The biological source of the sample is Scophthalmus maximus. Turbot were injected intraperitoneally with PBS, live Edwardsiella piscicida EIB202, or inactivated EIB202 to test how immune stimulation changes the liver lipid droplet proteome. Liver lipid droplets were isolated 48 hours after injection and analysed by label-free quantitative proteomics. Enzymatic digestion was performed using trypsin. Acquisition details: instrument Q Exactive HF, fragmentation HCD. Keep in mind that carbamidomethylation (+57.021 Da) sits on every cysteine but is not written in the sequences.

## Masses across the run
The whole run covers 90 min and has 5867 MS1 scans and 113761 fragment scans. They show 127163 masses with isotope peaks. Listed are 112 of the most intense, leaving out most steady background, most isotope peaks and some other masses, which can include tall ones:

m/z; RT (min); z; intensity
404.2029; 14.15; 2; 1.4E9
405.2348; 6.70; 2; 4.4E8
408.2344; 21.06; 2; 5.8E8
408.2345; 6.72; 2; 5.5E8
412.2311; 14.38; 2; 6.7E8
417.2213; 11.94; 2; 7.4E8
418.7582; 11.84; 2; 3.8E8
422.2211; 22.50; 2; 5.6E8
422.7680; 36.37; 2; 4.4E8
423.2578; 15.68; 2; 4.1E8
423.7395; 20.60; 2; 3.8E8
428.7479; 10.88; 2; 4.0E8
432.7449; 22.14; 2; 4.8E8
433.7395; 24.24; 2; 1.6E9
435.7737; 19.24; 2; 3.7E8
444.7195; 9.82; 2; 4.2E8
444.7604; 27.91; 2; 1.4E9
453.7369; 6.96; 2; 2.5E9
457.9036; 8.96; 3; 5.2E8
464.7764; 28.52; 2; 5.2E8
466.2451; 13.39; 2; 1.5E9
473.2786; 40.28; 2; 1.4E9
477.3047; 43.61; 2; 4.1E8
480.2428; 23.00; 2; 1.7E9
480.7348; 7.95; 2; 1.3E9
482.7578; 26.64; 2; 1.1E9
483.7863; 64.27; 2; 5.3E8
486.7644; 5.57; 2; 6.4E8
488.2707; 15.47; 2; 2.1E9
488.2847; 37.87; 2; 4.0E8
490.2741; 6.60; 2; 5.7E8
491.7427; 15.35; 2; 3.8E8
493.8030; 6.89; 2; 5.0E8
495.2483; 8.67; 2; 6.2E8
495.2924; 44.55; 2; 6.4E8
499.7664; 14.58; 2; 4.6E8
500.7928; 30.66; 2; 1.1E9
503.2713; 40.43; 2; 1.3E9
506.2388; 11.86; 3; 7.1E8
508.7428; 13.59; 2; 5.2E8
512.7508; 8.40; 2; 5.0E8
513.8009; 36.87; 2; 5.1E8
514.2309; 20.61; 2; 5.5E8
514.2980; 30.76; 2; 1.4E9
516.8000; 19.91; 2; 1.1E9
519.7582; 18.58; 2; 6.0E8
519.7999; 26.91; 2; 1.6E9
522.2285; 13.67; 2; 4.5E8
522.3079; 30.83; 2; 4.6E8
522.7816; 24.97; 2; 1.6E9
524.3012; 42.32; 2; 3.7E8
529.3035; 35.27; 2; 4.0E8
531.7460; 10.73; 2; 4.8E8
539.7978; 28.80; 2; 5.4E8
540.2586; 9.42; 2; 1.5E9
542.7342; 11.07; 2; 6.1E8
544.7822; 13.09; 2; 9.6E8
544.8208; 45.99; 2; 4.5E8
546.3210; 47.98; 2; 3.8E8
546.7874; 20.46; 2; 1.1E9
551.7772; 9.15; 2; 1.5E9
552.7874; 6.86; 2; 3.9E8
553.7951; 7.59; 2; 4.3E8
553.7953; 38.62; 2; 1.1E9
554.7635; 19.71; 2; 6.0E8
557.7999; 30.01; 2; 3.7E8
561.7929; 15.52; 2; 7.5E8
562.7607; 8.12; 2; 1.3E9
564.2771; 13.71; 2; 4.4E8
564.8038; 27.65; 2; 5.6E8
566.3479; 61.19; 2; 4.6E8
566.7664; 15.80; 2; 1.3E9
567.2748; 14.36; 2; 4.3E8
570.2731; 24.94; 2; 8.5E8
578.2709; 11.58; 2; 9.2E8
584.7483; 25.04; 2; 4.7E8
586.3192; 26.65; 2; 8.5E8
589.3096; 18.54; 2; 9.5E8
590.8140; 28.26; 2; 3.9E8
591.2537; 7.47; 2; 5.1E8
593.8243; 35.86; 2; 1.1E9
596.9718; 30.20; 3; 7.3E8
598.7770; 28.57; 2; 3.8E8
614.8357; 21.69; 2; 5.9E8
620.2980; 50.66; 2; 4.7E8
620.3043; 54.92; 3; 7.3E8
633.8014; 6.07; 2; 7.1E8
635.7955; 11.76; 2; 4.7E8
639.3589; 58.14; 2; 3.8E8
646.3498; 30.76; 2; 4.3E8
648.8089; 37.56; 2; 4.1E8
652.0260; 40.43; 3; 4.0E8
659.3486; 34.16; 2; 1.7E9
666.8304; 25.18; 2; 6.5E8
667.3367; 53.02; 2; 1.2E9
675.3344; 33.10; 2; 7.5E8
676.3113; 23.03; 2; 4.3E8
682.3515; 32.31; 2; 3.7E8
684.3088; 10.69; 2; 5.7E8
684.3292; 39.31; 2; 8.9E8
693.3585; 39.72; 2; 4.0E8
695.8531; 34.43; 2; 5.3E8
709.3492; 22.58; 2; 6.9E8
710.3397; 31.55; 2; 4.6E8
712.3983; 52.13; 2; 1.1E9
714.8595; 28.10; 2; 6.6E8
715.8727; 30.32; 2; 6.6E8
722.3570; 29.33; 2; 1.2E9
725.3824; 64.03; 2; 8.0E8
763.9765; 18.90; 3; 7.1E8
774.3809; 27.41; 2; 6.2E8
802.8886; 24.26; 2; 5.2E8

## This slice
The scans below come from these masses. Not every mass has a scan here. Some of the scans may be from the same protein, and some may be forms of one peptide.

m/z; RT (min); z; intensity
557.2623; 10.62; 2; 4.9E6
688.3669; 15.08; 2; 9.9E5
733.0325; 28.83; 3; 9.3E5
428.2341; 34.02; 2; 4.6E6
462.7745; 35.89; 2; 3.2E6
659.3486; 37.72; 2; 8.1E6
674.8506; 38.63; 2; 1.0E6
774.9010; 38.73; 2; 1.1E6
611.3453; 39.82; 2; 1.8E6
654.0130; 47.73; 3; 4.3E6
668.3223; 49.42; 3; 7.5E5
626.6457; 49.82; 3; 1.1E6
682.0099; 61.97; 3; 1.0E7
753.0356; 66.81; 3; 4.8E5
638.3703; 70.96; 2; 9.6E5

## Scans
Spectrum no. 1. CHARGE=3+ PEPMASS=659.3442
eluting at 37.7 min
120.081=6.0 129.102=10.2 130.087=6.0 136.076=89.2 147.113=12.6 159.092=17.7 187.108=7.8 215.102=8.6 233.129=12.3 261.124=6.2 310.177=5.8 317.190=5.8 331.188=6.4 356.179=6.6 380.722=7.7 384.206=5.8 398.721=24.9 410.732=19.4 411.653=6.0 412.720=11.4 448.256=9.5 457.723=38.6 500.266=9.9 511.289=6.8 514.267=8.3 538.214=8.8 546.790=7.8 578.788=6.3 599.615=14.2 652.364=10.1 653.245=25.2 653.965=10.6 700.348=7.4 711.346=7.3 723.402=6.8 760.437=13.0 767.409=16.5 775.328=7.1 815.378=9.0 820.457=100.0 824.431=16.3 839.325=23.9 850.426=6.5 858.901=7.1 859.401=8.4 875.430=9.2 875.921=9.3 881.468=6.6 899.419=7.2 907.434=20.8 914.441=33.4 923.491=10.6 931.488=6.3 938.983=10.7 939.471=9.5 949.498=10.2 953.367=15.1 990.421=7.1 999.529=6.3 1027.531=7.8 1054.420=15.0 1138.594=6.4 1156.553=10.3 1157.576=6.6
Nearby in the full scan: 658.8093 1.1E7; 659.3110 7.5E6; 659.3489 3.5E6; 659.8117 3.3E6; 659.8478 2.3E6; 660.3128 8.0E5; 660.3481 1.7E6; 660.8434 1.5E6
Interpreted peaks: y(1) at 147.11, y(2) at 310.18, y(5) at 652.36, y(6) at 723.40, y(7) at 820.46, y(7)++ at 410.73, y(8) at 949.50, y(15)++ at 881.47, y(16)++ at 938.98, b(2) at 215.10, b(7) at 767.41, b(7)++ at 384.21, b(8) at 914.44, b(8)++ at 457.72, b(9) at 1027.53, b(9)++ at 514.27, b(10) at 1156.55, b(10)++ at 578.79, y(1)-H2O at 129.10, y(1)-NH3 at 130.09, y(8)-H2O at 931.49, a(2) at 187.11, a(9) at 999.53, int PATLQ at 511.29, imm Y at 136.08
ID: VN[Deamidated]GRPLEM[Oxidation]IEPATLQYK 98%
From: Small ribosomal subunit protein uS9 (F2P81_019019, A0A6A4SG69)

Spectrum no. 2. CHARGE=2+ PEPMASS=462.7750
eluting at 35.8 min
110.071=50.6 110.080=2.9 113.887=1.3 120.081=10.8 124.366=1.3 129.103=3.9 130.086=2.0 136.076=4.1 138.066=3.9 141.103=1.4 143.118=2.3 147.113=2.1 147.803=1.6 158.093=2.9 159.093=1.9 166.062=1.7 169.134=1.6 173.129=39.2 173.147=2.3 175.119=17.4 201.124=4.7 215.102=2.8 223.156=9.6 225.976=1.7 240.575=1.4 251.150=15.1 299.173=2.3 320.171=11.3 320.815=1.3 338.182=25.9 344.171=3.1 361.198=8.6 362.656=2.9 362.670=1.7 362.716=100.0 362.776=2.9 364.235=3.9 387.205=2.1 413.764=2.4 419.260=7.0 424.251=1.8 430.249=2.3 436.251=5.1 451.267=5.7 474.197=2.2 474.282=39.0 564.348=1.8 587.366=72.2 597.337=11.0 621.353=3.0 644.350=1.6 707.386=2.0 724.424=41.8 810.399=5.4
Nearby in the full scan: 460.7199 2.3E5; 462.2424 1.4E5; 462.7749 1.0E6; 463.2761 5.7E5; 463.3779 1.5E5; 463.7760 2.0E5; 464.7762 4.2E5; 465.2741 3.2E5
Interpreted peaks: y(1) at 175.12, y(2) at 361.20, y(3) at 474.28, y(4) at 587.37, y(5) at 724.42, y(5)++ at 362.72, y(6)++ at 419.26, b(2) at 201.12, b(3) at 338.18, b(4) at 451.27, b(5) at 564.35, y(1)-NH3 at 158.09, y(2)-NH3 at 344.17, b(3)-H2O at 320.17, a(2) at 173.13, int LH-CO at 223.16, int LH at 251.15, int LHL at 364.24, imm H at 110.07, imm W at 159.09
ID: SLHLLWR 99%
From: Family with sequence similarity 234 member A (fam234a, A0A6A4RZ04)

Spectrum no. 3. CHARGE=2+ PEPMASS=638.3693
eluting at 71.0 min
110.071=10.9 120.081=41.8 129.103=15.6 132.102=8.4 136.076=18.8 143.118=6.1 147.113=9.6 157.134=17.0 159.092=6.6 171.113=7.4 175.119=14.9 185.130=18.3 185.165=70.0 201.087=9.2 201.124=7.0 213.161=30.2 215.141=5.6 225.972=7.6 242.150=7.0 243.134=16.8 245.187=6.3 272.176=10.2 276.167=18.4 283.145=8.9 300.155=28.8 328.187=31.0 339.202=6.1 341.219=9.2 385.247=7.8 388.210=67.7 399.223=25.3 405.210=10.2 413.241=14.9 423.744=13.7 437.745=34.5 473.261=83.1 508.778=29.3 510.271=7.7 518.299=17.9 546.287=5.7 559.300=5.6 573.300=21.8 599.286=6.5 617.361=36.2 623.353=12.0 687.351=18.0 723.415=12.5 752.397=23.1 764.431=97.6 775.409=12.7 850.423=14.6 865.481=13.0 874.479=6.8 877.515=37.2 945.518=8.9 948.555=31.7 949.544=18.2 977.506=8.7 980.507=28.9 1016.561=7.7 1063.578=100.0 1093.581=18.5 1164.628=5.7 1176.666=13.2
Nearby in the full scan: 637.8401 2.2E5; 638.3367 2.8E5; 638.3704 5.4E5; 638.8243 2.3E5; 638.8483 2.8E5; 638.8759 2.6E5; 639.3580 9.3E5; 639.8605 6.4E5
Interpreted peaks: y(1) at 175.12, y(2) at 276.17, y(3) at 405.21, y(4) at 518.30, y(5) at 617.36, y(6) at 764.43, y(7) at 877.52, y(8) at 948.56, y(9) at 1063.58, y(10) at 1176.67, b(2) at 213.16, b(3) at 328.19, b(4) at 399.22, a(2) at 185.17, int LE-CO at 215.14, int LE at 243.13, int LDA at 300.16, imm F at 120.08
ID: VLDALFVLETR 99%
From: Family with sequence similarity 234 member A (fam234a, A0A6A4RZ04)
Likely co-fragmented peptide: LALDLEIATYR (2+), giving b(2) at 185.13, b(4) at 413.24, y(4) at 510.27, y(5) at 623.35, y(6) at 752.40, y(7) at 865.48, y(8) at 980.51, y(10) at 1164.63

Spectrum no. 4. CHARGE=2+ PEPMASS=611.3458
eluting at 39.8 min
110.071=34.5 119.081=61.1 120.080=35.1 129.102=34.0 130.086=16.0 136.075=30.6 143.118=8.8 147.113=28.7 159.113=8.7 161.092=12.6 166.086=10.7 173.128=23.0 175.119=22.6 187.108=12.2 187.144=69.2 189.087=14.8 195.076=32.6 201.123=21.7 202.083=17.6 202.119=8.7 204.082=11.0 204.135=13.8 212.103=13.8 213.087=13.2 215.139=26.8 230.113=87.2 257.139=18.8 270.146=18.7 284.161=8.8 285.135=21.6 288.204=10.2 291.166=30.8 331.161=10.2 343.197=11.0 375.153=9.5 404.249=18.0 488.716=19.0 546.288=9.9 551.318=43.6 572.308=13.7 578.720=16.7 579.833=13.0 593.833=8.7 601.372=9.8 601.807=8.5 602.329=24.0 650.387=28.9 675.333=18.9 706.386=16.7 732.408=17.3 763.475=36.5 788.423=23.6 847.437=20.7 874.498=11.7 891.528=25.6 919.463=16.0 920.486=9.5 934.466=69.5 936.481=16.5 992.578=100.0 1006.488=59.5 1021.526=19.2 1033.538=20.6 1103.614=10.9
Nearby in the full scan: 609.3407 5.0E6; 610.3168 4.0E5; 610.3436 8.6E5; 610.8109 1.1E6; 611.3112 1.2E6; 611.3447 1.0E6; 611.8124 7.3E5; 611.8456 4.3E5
Interpreted peaks: y(1) at 147.11, y(2) at 204.14, y(3) at 291.17, y(4) at 404.25, y(5) at 551.32, y(6) at 650.39, y(7) at 763.48, y(8) at 891.53, y(9) at 992.58, b(2) at 230.11, b(3) at 331.16, b(5) at 572.31, y(1)-H2O at 129.10, y(1)-NH3 at 130.09, y(2)-NH3 at 187.11, y(8)-NH3 at 874.50, y(10)-NH3 at 1103.61, b(2)-H2O at 212.10, b(2)-NH3 at 213.09, a(2) at 202.12, int TQL at 343.20, imm F at 120.08
ID: TQTQLVFLSGK 99%
From: Family with sequence similarity 234 member A (fam234a, A0A6A4RZ04)

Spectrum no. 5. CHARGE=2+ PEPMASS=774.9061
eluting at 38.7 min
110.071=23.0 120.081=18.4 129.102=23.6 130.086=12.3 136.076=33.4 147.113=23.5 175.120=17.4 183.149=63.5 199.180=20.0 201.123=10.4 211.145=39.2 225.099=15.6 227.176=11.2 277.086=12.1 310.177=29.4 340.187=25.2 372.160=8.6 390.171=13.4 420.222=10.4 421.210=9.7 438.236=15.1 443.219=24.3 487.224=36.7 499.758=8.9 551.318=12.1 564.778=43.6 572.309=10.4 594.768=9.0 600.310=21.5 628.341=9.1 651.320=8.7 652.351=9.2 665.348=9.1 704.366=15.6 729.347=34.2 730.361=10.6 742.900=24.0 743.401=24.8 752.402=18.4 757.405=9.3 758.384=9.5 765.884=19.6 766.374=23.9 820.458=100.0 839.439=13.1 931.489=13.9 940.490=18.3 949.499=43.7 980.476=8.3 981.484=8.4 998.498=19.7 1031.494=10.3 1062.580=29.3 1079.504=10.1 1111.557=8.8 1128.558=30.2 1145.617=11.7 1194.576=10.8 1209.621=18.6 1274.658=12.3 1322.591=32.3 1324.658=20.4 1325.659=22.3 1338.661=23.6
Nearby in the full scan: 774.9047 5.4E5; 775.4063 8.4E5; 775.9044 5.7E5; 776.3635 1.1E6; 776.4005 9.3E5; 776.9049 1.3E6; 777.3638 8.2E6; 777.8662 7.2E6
Against scan 1, this peptide measures about 427.21 Da lighter. The peaks in common include scan 1's y(1), y(2), y(7) and y(8). Moved by the same mass: that scan's b(7) to 340.19 (b(3) here), b(8) to 487.22 (b(4) here), b(9) to 600.31 (b(5) here), b(10) to 729.35 (b(6) here).
Interpreted peaks: y(1) at 147.11, y(2) at 310.18, y(3) at 438.24, y(4) at 551.32, y(7) at 820.46, y(8) at 949.50, y(9) at 1062.58, y(10) at 1209.62, y(11) at 1338.66, b(2) at 211.15, b(3) at 340.19, b(4) at 487.22, b(5) at 600.31, b(6) at 729.35, b(9) at 998.50, y(1)-H2O at 129.10, y(1)-NH3 at 130.09, y(3)-H2O at 420.22, y(3)-NH3 at 421.21, y(8)-H2O at 931.49, y(10)-CH4SO at 1145.62, y(11)-CH4SO at 1274.66, b(6)-CH4SO at 665.35, b(9)-H2O at 980.48, a(2) at 183.15, a(5) at 572.31, p-CH4SO++ at 742.90, int EM[Oxidation] at 277.09, int LEM[Oxidation]-H2O at 372.16, int LEM[Oxidation] at 390.17, imm Y at 136.08, p-CH4SO++ 13C at 743.40, b(9)-H2O 13C at 981.48
ID: PLEM[Oxidation]IEPATLQYK 99%
From: Small ribosomal subunit protein uS9 (F2P81_019019, A0A6A4SG69)

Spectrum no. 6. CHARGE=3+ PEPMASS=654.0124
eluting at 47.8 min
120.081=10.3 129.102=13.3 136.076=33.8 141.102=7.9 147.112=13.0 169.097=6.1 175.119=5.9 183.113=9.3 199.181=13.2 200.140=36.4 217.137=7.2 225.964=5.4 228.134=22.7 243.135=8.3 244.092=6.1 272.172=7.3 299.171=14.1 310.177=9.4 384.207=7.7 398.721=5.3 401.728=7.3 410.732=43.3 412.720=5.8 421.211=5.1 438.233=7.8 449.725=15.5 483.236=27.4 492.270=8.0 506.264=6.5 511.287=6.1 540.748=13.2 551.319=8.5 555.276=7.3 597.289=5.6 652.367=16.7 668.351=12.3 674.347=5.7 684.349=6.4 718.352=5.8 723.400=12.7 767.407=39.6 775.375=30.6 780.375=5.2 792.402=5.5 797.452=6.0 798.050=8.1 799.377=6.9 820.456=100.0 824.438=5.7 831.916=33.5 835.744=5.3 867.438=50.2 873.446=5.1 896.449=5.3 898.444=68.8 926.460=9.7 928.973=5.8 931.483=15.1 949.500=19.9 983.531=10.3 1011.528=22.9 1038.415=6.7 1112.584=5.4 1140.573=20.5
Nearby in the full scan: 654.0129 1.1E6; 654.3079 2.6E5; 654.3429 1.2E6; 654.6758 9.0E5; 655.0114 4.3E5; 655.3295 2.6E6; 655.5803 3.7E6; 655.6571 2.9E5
Against scan 1, the neutral mass is about 16.00 Da lighter. The peaks in common include scan 1's b(7)++, y(1), y(2), y(5), y(6), y(7), y(7)++ and y(8). Moved by the same mass, divided by the ion's charge: scan 1's b(8) to 898.44, b(8)++ to 449.73, b(9) to 1011.53, b(9)++ to 506.26, b(10) to 1140.57.
Interpreted peaks: y(1) at 147.11, y(2) at 310.18, y(3) at 438.23, y(4) at 551.32, y(5) at 652.37, y(6) at 723.40, y(7) at 820.46, y(7)++ at 410.73, y(8) at 949.50, b(7) at 767.41, b(7)++ at 384.21, b(8) at 898.44, b(8)++ at 449.73, b(9) at 1011.53, b(9)++ at 506.26, b(10) at 1140.57, y(1)-H2O at 129.10, y(3)-NH3 at 421.21, y(7)-H2O++ at 401.73, y(8)-H2O at 931.48, a(9) at 983.53, a(10) at 1112.58, int PA-CO at 141.10, int PA at 169.10, int LE at 243.14, int PATLQ at 511.29, int PATLQY at 674.35, imm Y at 136.08
ID: VN[Deamidated]GRPLEMIEPATLQYK 90%
From: Small ribosomal subunit protein uS9 (F2P81_019019, A0A6A4SG69)

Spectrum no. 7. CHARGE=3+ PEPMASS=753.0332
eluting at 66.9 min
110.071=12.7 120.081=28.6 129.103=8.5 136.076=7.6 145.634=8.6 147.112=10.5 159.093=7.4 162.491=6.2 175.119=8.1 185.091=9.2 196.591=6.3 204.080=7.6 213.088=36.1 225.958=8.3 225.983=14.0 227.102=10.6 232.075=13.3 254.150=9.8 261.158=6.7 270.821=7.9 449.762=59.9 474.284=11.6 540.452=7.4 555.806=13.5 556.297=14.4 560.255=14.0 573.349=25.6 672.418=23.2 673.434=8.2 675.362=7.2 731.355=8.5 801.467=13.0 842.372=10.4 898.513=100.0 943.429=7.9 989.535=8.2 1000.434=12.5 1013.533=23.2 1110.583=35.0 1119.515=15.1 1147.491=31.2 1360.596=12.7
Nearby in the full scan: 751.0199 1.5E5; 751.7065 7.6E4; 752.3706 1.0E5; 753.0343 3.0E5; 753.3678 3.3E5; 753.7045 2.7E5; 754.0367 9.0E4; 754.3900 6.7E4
Interpreted peaks: y(1) at 175.12, y(3) at 474.28, y(4) at 573.35, y(5) at 672.42, y(6) at 801.47, y(7) at 898.51, y(7)++ at 449.76, y(8) at 1013.53, y(9) at 1110.58, y(9)++ at 555.81, b(2) at 232.08, b(7) at 842.37, b(8) at 943.43, b(9) at 1000.43, b(10) at 1147.49, a(2) at 204.08, int PD-CO at 185.09, int PD at 213.09, int PE at 227.10, imm H at 110.07, imm F at 120.08, imm W at 159.09
ID: ACLSCHLTGFPDPEVVWLR 99%
From: Myosin, light chain kinase 5 (mylk5, A0A8D3A1G0)

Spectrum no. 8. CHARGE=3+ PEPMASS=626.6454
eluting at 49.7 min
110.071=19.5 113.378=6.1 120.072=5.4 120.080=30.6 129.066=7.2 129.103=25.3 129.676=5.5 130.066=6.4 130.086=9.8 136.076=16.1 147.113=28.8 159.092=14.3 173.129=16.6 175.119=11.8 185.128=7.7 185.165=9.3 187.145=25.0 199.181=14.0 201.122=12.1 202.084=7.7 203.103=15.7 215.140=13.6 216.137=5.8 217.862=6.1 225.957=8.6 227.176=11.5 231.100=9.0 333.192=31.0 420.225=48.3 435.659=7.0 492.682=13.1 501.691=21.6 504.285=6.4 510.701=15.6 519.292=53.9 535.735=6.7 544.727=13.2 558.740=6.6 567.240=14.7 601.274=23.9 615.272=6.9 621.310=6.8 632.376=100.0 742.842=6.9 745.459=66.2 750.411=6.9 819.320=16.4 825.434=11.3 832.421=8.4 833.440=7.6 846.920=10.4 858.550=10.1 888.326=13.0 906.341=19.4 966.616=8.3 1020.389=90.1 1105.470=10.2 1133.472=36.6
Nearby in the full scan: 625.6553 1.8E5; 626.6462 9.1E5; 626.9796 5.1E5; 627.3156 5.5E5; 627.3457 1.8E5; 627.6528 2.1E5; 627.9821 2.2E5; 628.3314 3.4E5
Interpreted peaks: y(1) at 147.11, y(2) at 333.19, y(3) at 420.23, y(4) at 519.29, y(5) at 632.38, y(6) at 745.46, y(7) at 858.55, b(2) at 231.10, b(7) at 819.32, b(8) at 906.34, b(9) at 1020.39, b(9)++ at 510.70, b(10) at 1133.47, b(10)++ at 567.24, y(1)-H2O at 129.10, y(1)-NH3 at 130.09, b(8)-H2O at 888.33, b(9)-H2O++ at 501.69, b(11)-NH3++ at 615.27, a(2) at 203.10, a(10) at 1105.47, int LL-CO at 199.18, int SN at 202.08, int LL at 227.18, imm W at 159.09
ID: TEDRDDSSNLLLVSWK 99%
From: Family with sequence similarity 234 member A (fam234a, A0A6A4RZ04)

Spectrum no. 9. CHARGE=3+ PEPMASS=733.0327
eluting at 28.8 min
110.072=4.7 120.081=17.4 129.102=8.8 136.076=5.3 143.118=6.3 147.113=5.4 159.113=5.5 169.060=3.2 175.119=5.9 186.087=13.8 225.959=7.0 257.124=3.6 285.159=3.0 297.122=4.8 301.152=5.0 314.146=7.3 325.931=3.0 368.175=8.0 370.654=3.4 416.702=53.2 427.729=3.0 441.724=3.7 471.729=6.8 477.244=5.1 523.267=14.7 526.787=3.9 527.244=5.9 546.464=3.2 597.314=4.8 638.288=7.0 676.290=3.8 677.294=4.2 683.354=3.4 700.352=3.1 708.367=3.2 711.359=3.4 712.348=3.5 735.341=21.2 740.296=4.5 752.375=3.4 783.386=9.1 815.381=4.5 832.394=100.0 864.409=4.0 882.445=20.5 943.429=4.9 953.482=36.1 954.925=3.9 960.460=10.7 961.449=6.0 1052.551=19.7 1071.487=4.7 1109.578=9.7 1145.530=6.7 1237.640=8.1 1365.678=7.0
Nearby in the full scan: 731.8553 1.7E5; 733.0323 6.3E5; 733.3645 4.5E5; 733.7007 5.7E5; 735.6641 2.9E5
Interpreted peaks: y(1) at 175.12, y(4) at 523.27, y(5) at 638.29, y(6) at 735.34, y(6)++ at 368.18, y(7) at 832.39, y(7)++ at 416.70, y(8) at 960.46, y(10) at 1145.53, b(5) at 597.31, b(7) at 783.39, b(8) at 882.45, b(8)++ at 441.72, b(9) at 953.48, b(9)++ at 477.24, b(10) at 1052.55, b(10)++ at 526.79, b(11) at 1109.58, b(12) at 1237.64, b(13) at 1365.68, b(13)++ at 683.35, y(8)-NH3 at 943.43, y(8)-H2O++ at 471.73, y(9)-NH3 at 1071.49, int QG at 186.09, int QQ at 257.12, int GQQ at 314.15, imm H at 110.07, imm F at 120.08
ID: LFHAQGEVAVGQQPPDSFNR 99%
From: Protein transport protein Sec31A (F2P81_022422, A0A6A4S2Z3)

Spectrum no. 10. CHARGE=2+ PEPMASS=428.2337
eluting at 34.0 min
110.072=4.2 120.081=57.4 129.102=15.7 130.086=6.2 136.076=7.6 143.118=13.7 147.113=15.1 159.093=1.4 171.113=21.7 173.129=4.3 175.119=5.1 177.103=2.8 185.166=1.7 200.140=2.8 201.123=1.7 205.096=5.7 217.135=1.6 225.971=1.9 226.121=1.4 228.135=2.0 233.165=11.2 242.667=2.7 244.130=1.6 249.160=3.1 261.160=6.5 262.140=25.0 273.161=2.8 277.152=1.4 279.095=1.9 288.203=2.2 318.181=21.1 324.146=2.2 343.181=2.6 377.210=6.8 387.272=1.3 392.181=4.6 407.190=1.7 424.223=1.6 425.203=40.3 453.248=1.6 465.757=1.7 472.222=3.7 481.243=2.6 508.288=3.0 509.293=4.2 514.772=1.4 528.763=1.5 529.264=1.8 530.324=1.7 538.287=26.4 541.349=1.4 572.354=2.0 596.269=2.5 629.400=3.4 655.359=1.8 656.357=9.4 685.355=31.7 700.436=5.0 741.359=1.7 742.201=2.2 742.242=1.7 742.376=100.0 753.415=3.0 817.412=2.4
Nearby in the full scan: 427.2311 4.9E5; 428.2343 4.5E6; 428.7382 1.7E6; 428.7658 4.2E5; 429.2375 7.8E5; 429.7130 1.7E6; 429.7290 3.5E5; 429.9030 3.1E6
Interpreted peaks: y(1) at 147.11, y(2) at 262.14, y(3) at 425.20, y(4) at 538.29, y(5) at 685.36, y(5)++ at 343.18, y(6) at 742.38, b(2) at 171.11, b(3) at 318.18, y(1)-H2O at 129.10, y(1)-NH3 at 130.09, y(2)-H2O at 244.13, y(3)-H2O at 407.19, a(2) at 143.12, int GF-CO at 177.10, int GF at 205.10, int FL-CO at 233.17, int FL at 261.16, int YD at 279.10, int LYD at 392.18, int FLY at 424.22, int GFLY at 481.24, imm F at 120.08, imm Y at 136.08
ID: LGFLYDK 99%
From: Protein transport protein Sec31A (F2P81_022422, A0A6A4S2Z3)

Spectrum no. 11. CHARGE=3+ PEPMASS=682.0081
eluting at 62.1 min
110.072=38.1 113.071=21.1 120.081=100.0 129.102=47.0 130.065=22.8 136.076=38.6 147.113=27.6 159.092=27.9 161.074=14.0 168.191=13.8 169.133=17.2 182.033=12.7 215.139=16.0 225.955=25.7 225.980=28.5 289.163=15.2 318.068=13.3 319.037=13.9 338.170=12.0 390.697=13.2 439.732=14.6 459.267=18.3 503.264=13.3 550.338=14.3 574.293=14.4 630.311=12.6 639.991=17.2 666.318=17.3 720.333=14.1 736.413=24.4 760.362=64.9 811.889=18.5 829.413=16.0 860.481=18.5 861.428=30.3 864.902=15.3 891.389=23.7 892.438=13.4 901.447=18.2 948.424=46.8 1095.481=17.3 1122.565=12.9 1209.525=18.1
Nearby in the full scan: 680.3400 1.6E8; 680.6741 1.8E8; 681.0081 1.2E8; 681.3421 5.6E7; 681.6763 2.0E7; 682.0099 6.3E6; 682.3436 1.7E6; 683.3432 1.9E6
Interpreted peaks: y(3) at 289.16, y(5) at 459.27, y(6) at 574.29, y(8) at 760.36, y(9) at 891.39, y(10) at 948.42, y(11) at 1095.48, y(12) at 1209.53, b(5) at 550.34, b(6) at 736.41, imm H at 110.07, imm F at 120.08, imm W at 159.09
ID: LHSIVWVNFGMGEDGIGGR 99%
From: Protein transport protein Sec31A (F2P81_022422, A0A6A4S2Z3)

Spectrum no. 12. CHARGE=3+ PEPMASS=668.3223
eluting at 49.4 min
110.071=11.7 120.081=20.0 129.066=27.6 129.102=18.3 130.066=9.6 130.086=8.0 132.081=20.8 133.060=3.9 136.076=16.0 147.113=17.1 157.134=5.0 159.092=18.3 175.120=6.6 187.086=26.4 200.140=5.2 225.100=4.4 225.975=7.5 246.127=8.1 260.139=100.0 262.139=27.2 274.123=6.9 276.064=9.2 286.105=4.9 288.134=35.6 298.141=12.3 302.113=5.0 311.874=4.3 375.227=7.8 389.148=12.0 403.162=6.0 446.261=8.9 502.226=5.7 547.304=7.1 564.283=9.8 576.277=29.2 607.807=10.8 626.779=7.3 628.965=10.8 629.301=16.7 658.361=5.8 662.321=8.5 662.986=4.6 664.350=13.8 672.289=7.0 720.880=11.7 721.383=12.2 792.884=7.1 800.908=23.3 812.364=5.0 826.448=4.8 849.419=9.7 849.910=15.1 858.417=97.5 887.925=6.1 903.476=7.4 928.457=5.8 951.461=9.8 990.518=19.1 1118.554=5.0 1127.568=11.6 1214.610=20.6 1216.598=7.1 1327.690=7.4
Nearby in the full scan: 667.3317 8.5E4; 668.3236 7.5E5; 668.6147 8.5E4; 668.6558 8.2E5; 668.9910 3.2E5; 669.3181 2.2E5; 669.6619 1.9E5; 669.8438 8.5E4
Interpreted peaks: y(1) at 147.11, y(2) at 262.14, y(3) at 375.23, y(4) at 446.26, y(5) at 547.30, y(8) at 903.48, y(9) at 990.52, y(10) at 1127.57, y(10)++ at 564.28, y(11) at 1214.61, y(11)++ at 607.81, y(12) at 1327.69, y(12)++ at 664.35, y(13)++ at 720.88, y(14)++ at 800.91, y(15)++ at 858.42, y(16)++ at 951.46, b(2) at 288.13, b(3) at 403.16, b(11)++ at 672.29, y(1)-H2O at 129.10, y(1)-NH3 at 130.09, y(15)-H2O++ at 849.42, y(15)-NH3++ at 849.91, a(2) at 260.14, p-H2O+++ at 662.32, int SH at 225.10, int CL-CO at 246.13, int CL at 274.12, int DC at 276.06, int WD at 302.11, int DCL at 389.15, imm H at 110.07, imm W at 159.09, y(13)++ 13C at 721.38
ID: TWDCLLSHSDQLTAIDK 99%
From: Family with sequence similarity 234 member A (fam234a, A0A6A4RZ04)

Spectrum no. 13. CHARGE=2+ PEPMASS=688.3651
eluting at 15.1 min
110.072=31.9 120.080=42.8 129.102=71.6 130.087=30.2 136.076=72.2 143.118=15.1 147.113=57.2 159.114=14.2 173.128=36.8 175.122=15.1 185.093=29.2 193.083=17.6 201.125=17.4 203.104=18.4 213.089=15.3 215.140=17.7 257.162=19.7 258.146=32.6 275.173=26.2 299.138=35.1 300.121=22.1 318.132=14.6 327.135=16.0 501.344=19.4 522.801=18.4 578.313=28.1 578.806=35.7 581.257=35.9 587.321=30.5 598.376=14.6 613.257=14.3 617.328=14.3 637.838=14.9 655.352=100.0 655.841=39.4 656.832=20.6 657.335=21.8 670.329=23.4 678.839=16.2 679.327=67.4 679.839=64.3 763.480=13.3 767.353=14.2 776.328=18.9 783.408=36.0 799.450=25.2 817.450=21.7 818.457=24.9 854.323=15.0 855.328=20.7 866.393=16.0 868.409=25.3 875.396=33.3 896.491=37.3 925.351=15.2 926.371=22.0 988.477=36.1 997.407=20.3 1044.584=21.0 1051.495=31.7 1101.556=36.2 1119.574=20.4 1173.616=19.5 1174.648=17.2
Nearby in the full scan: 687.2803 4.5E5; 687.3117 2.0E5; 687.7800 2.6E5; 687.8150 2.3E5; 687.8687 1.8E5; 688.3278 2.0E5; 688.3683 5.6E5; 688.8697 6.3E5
Interpreted peaks: y(1) at 147.11, y(2) at 275.17, y(4) at 501.34, y(6) at 763.48, y(9) at 1044.58, y(9)++ at 522.80, y(10) at 1173.62, y(10)++ at 587.32, y(11)++ at 637.84, b(2) at 203.10, b(6) at 613.26, b(7) at 776.33, b(8) at 875.40, b(9) at 988.48, b(10) at 1101.56, y(1)-H2O at 129.10, y(1)-NH3 at 130.09, y(2)-H2O at 257.16, y(2)-NH3 at 258.15, y(10)-H2O++ at 578.31, y(10)-NH3++ at 578.81, b(2)-H2O at 185.09, p-NH3++ at 679.84, imm H at 110.07, imm Y at 136.08
ID: TTEGSHYVLLQK 99%
From: Family with sequence similarity 234 member A (fam234a, A0A6A4RZ04)

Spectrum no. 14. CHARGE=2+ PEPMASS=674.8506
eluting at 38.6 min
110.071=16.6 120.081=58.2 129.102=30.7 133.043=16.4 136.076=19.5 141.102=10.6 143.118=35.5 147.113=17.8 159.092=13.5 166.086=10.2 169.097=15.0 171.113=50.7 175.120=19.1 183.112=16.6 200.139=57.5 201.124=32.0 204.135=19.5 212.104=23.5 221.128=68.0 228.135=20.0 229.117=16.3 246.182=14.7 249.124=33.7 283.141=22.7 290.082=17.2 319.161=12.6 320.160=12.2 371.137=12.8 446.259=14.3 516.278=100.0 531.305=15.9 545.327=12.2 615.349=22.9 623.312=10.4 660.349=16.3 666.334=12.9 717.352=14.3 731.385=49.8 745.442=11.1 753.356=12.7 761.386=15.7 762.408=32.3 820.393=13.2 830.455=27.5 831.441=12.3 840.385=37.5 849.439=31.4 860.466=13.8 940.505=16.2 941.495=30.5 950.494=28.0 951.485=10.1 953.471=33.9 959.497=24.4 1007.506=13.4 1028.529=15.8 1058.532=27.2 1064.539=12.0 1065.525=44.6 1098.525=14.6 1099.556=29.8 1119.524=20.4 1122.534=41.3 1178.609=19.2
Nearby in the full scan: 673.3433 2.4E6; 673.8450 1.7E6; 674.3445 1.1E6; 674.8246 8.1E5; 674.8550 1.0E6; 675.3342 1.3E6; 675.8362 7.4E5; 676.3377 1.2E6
Interpreted peaks: y(1) at 175.12, y(7) at 753.36, y(8) at 840.39, y(9) at 953.47, b(2) at 212.10, b(3) at 283.14, p-NH3++ at 666.33, imm F at 120.08
ID: NPALLSTASFDGR 90%
From: Protein transport protein Sec31A (F2P81_022422, A0A6A4S2Z3)
Likely co-fragmented peptide: VALDTSFVPNTGK (2+), giving y(1) at 147.11, b(2) at 171.11, y(2) at 204.14, y(5) at 516.28, y(6) at 615.35, y(9) at 950.49, y(10) at 1065.53, y(11) at 1178.61

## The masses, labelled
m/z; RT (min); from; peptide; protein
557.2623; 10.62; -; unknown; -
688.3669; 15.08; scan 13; TTEGSHYVLLQK; fam234a
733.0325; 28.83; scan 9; LFHAQGEVAVGQQPPDSFNR; Protein transport protein Sec31A (A0A6A4S2Z3)
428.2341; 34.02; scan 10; LGFLYDK; Protein transport protein Sec31A (A0A6A4S2Z3)
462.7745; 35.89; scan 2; SLHLLWR; fam234a
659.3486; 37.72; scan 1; VN[Deamidated]GRPLEM[Oxidation]IEPATLQYK; Small ribosomal subunit protein uS9 (A0A6A4SG69)
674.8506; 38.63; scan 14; NPALLSTASFDGR; Protein transport protein Sec31A (A0A6A4S2Z3)
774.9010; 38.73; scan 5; PLEM[Oxidation]IEPATLQYK; Small ribosomal subunit protein uS9 (A0A6A4SG69)
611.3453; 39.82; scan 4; TQTQLVFLSGK; fam234a
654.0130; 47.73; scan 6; VN[Deamidated]GRPLEMIEPATLQYK; Small ribosomal subunit protein uS9 (A0A6A4SG69)
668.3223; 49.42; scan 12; TWDCLLSHSDQLTAIDK; fam234a
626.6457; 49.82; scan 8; TEDRDDSSNLLLVSWK; fam234a
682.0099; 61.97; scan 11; LHSIVWVNFGMGEDGIGGR; Protein transport protein Sec31A (A0A6A4S2Z3)
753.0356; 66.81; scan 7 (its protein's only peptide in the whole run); ACLSCHLTGFPDPEVVWLR; mylk5 (rests on one peptide)
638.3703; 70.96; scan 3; VLDALFVLETR; fam234a

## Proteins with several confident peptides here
- Scans 1, 5 and 6: 2 peptides of Small ribosomal subunit protein uS9 (F2P81_019019, A0A6A4SG69). These scans cover residues 74-90 of its 186 residues.
- Scans 2, 3, 4, 8, 12 and 13: 6 peptides of Family with sequence similarity 234 member A (fam234a, A0A6A4RZ04). These scans cover residues 107-117, 171-187, 230-240, 264-275, 330-345 and 354-360 of its 550 residues.
- Scans 9, 10, 11 and 14: 4 peptides of Protein transport protein Sec31A (F2P81_022422, A0A6A4S2Z3). These scans cover residues 69-87, 314-326, 790-809 and 1133-1139 of its 1243 residues.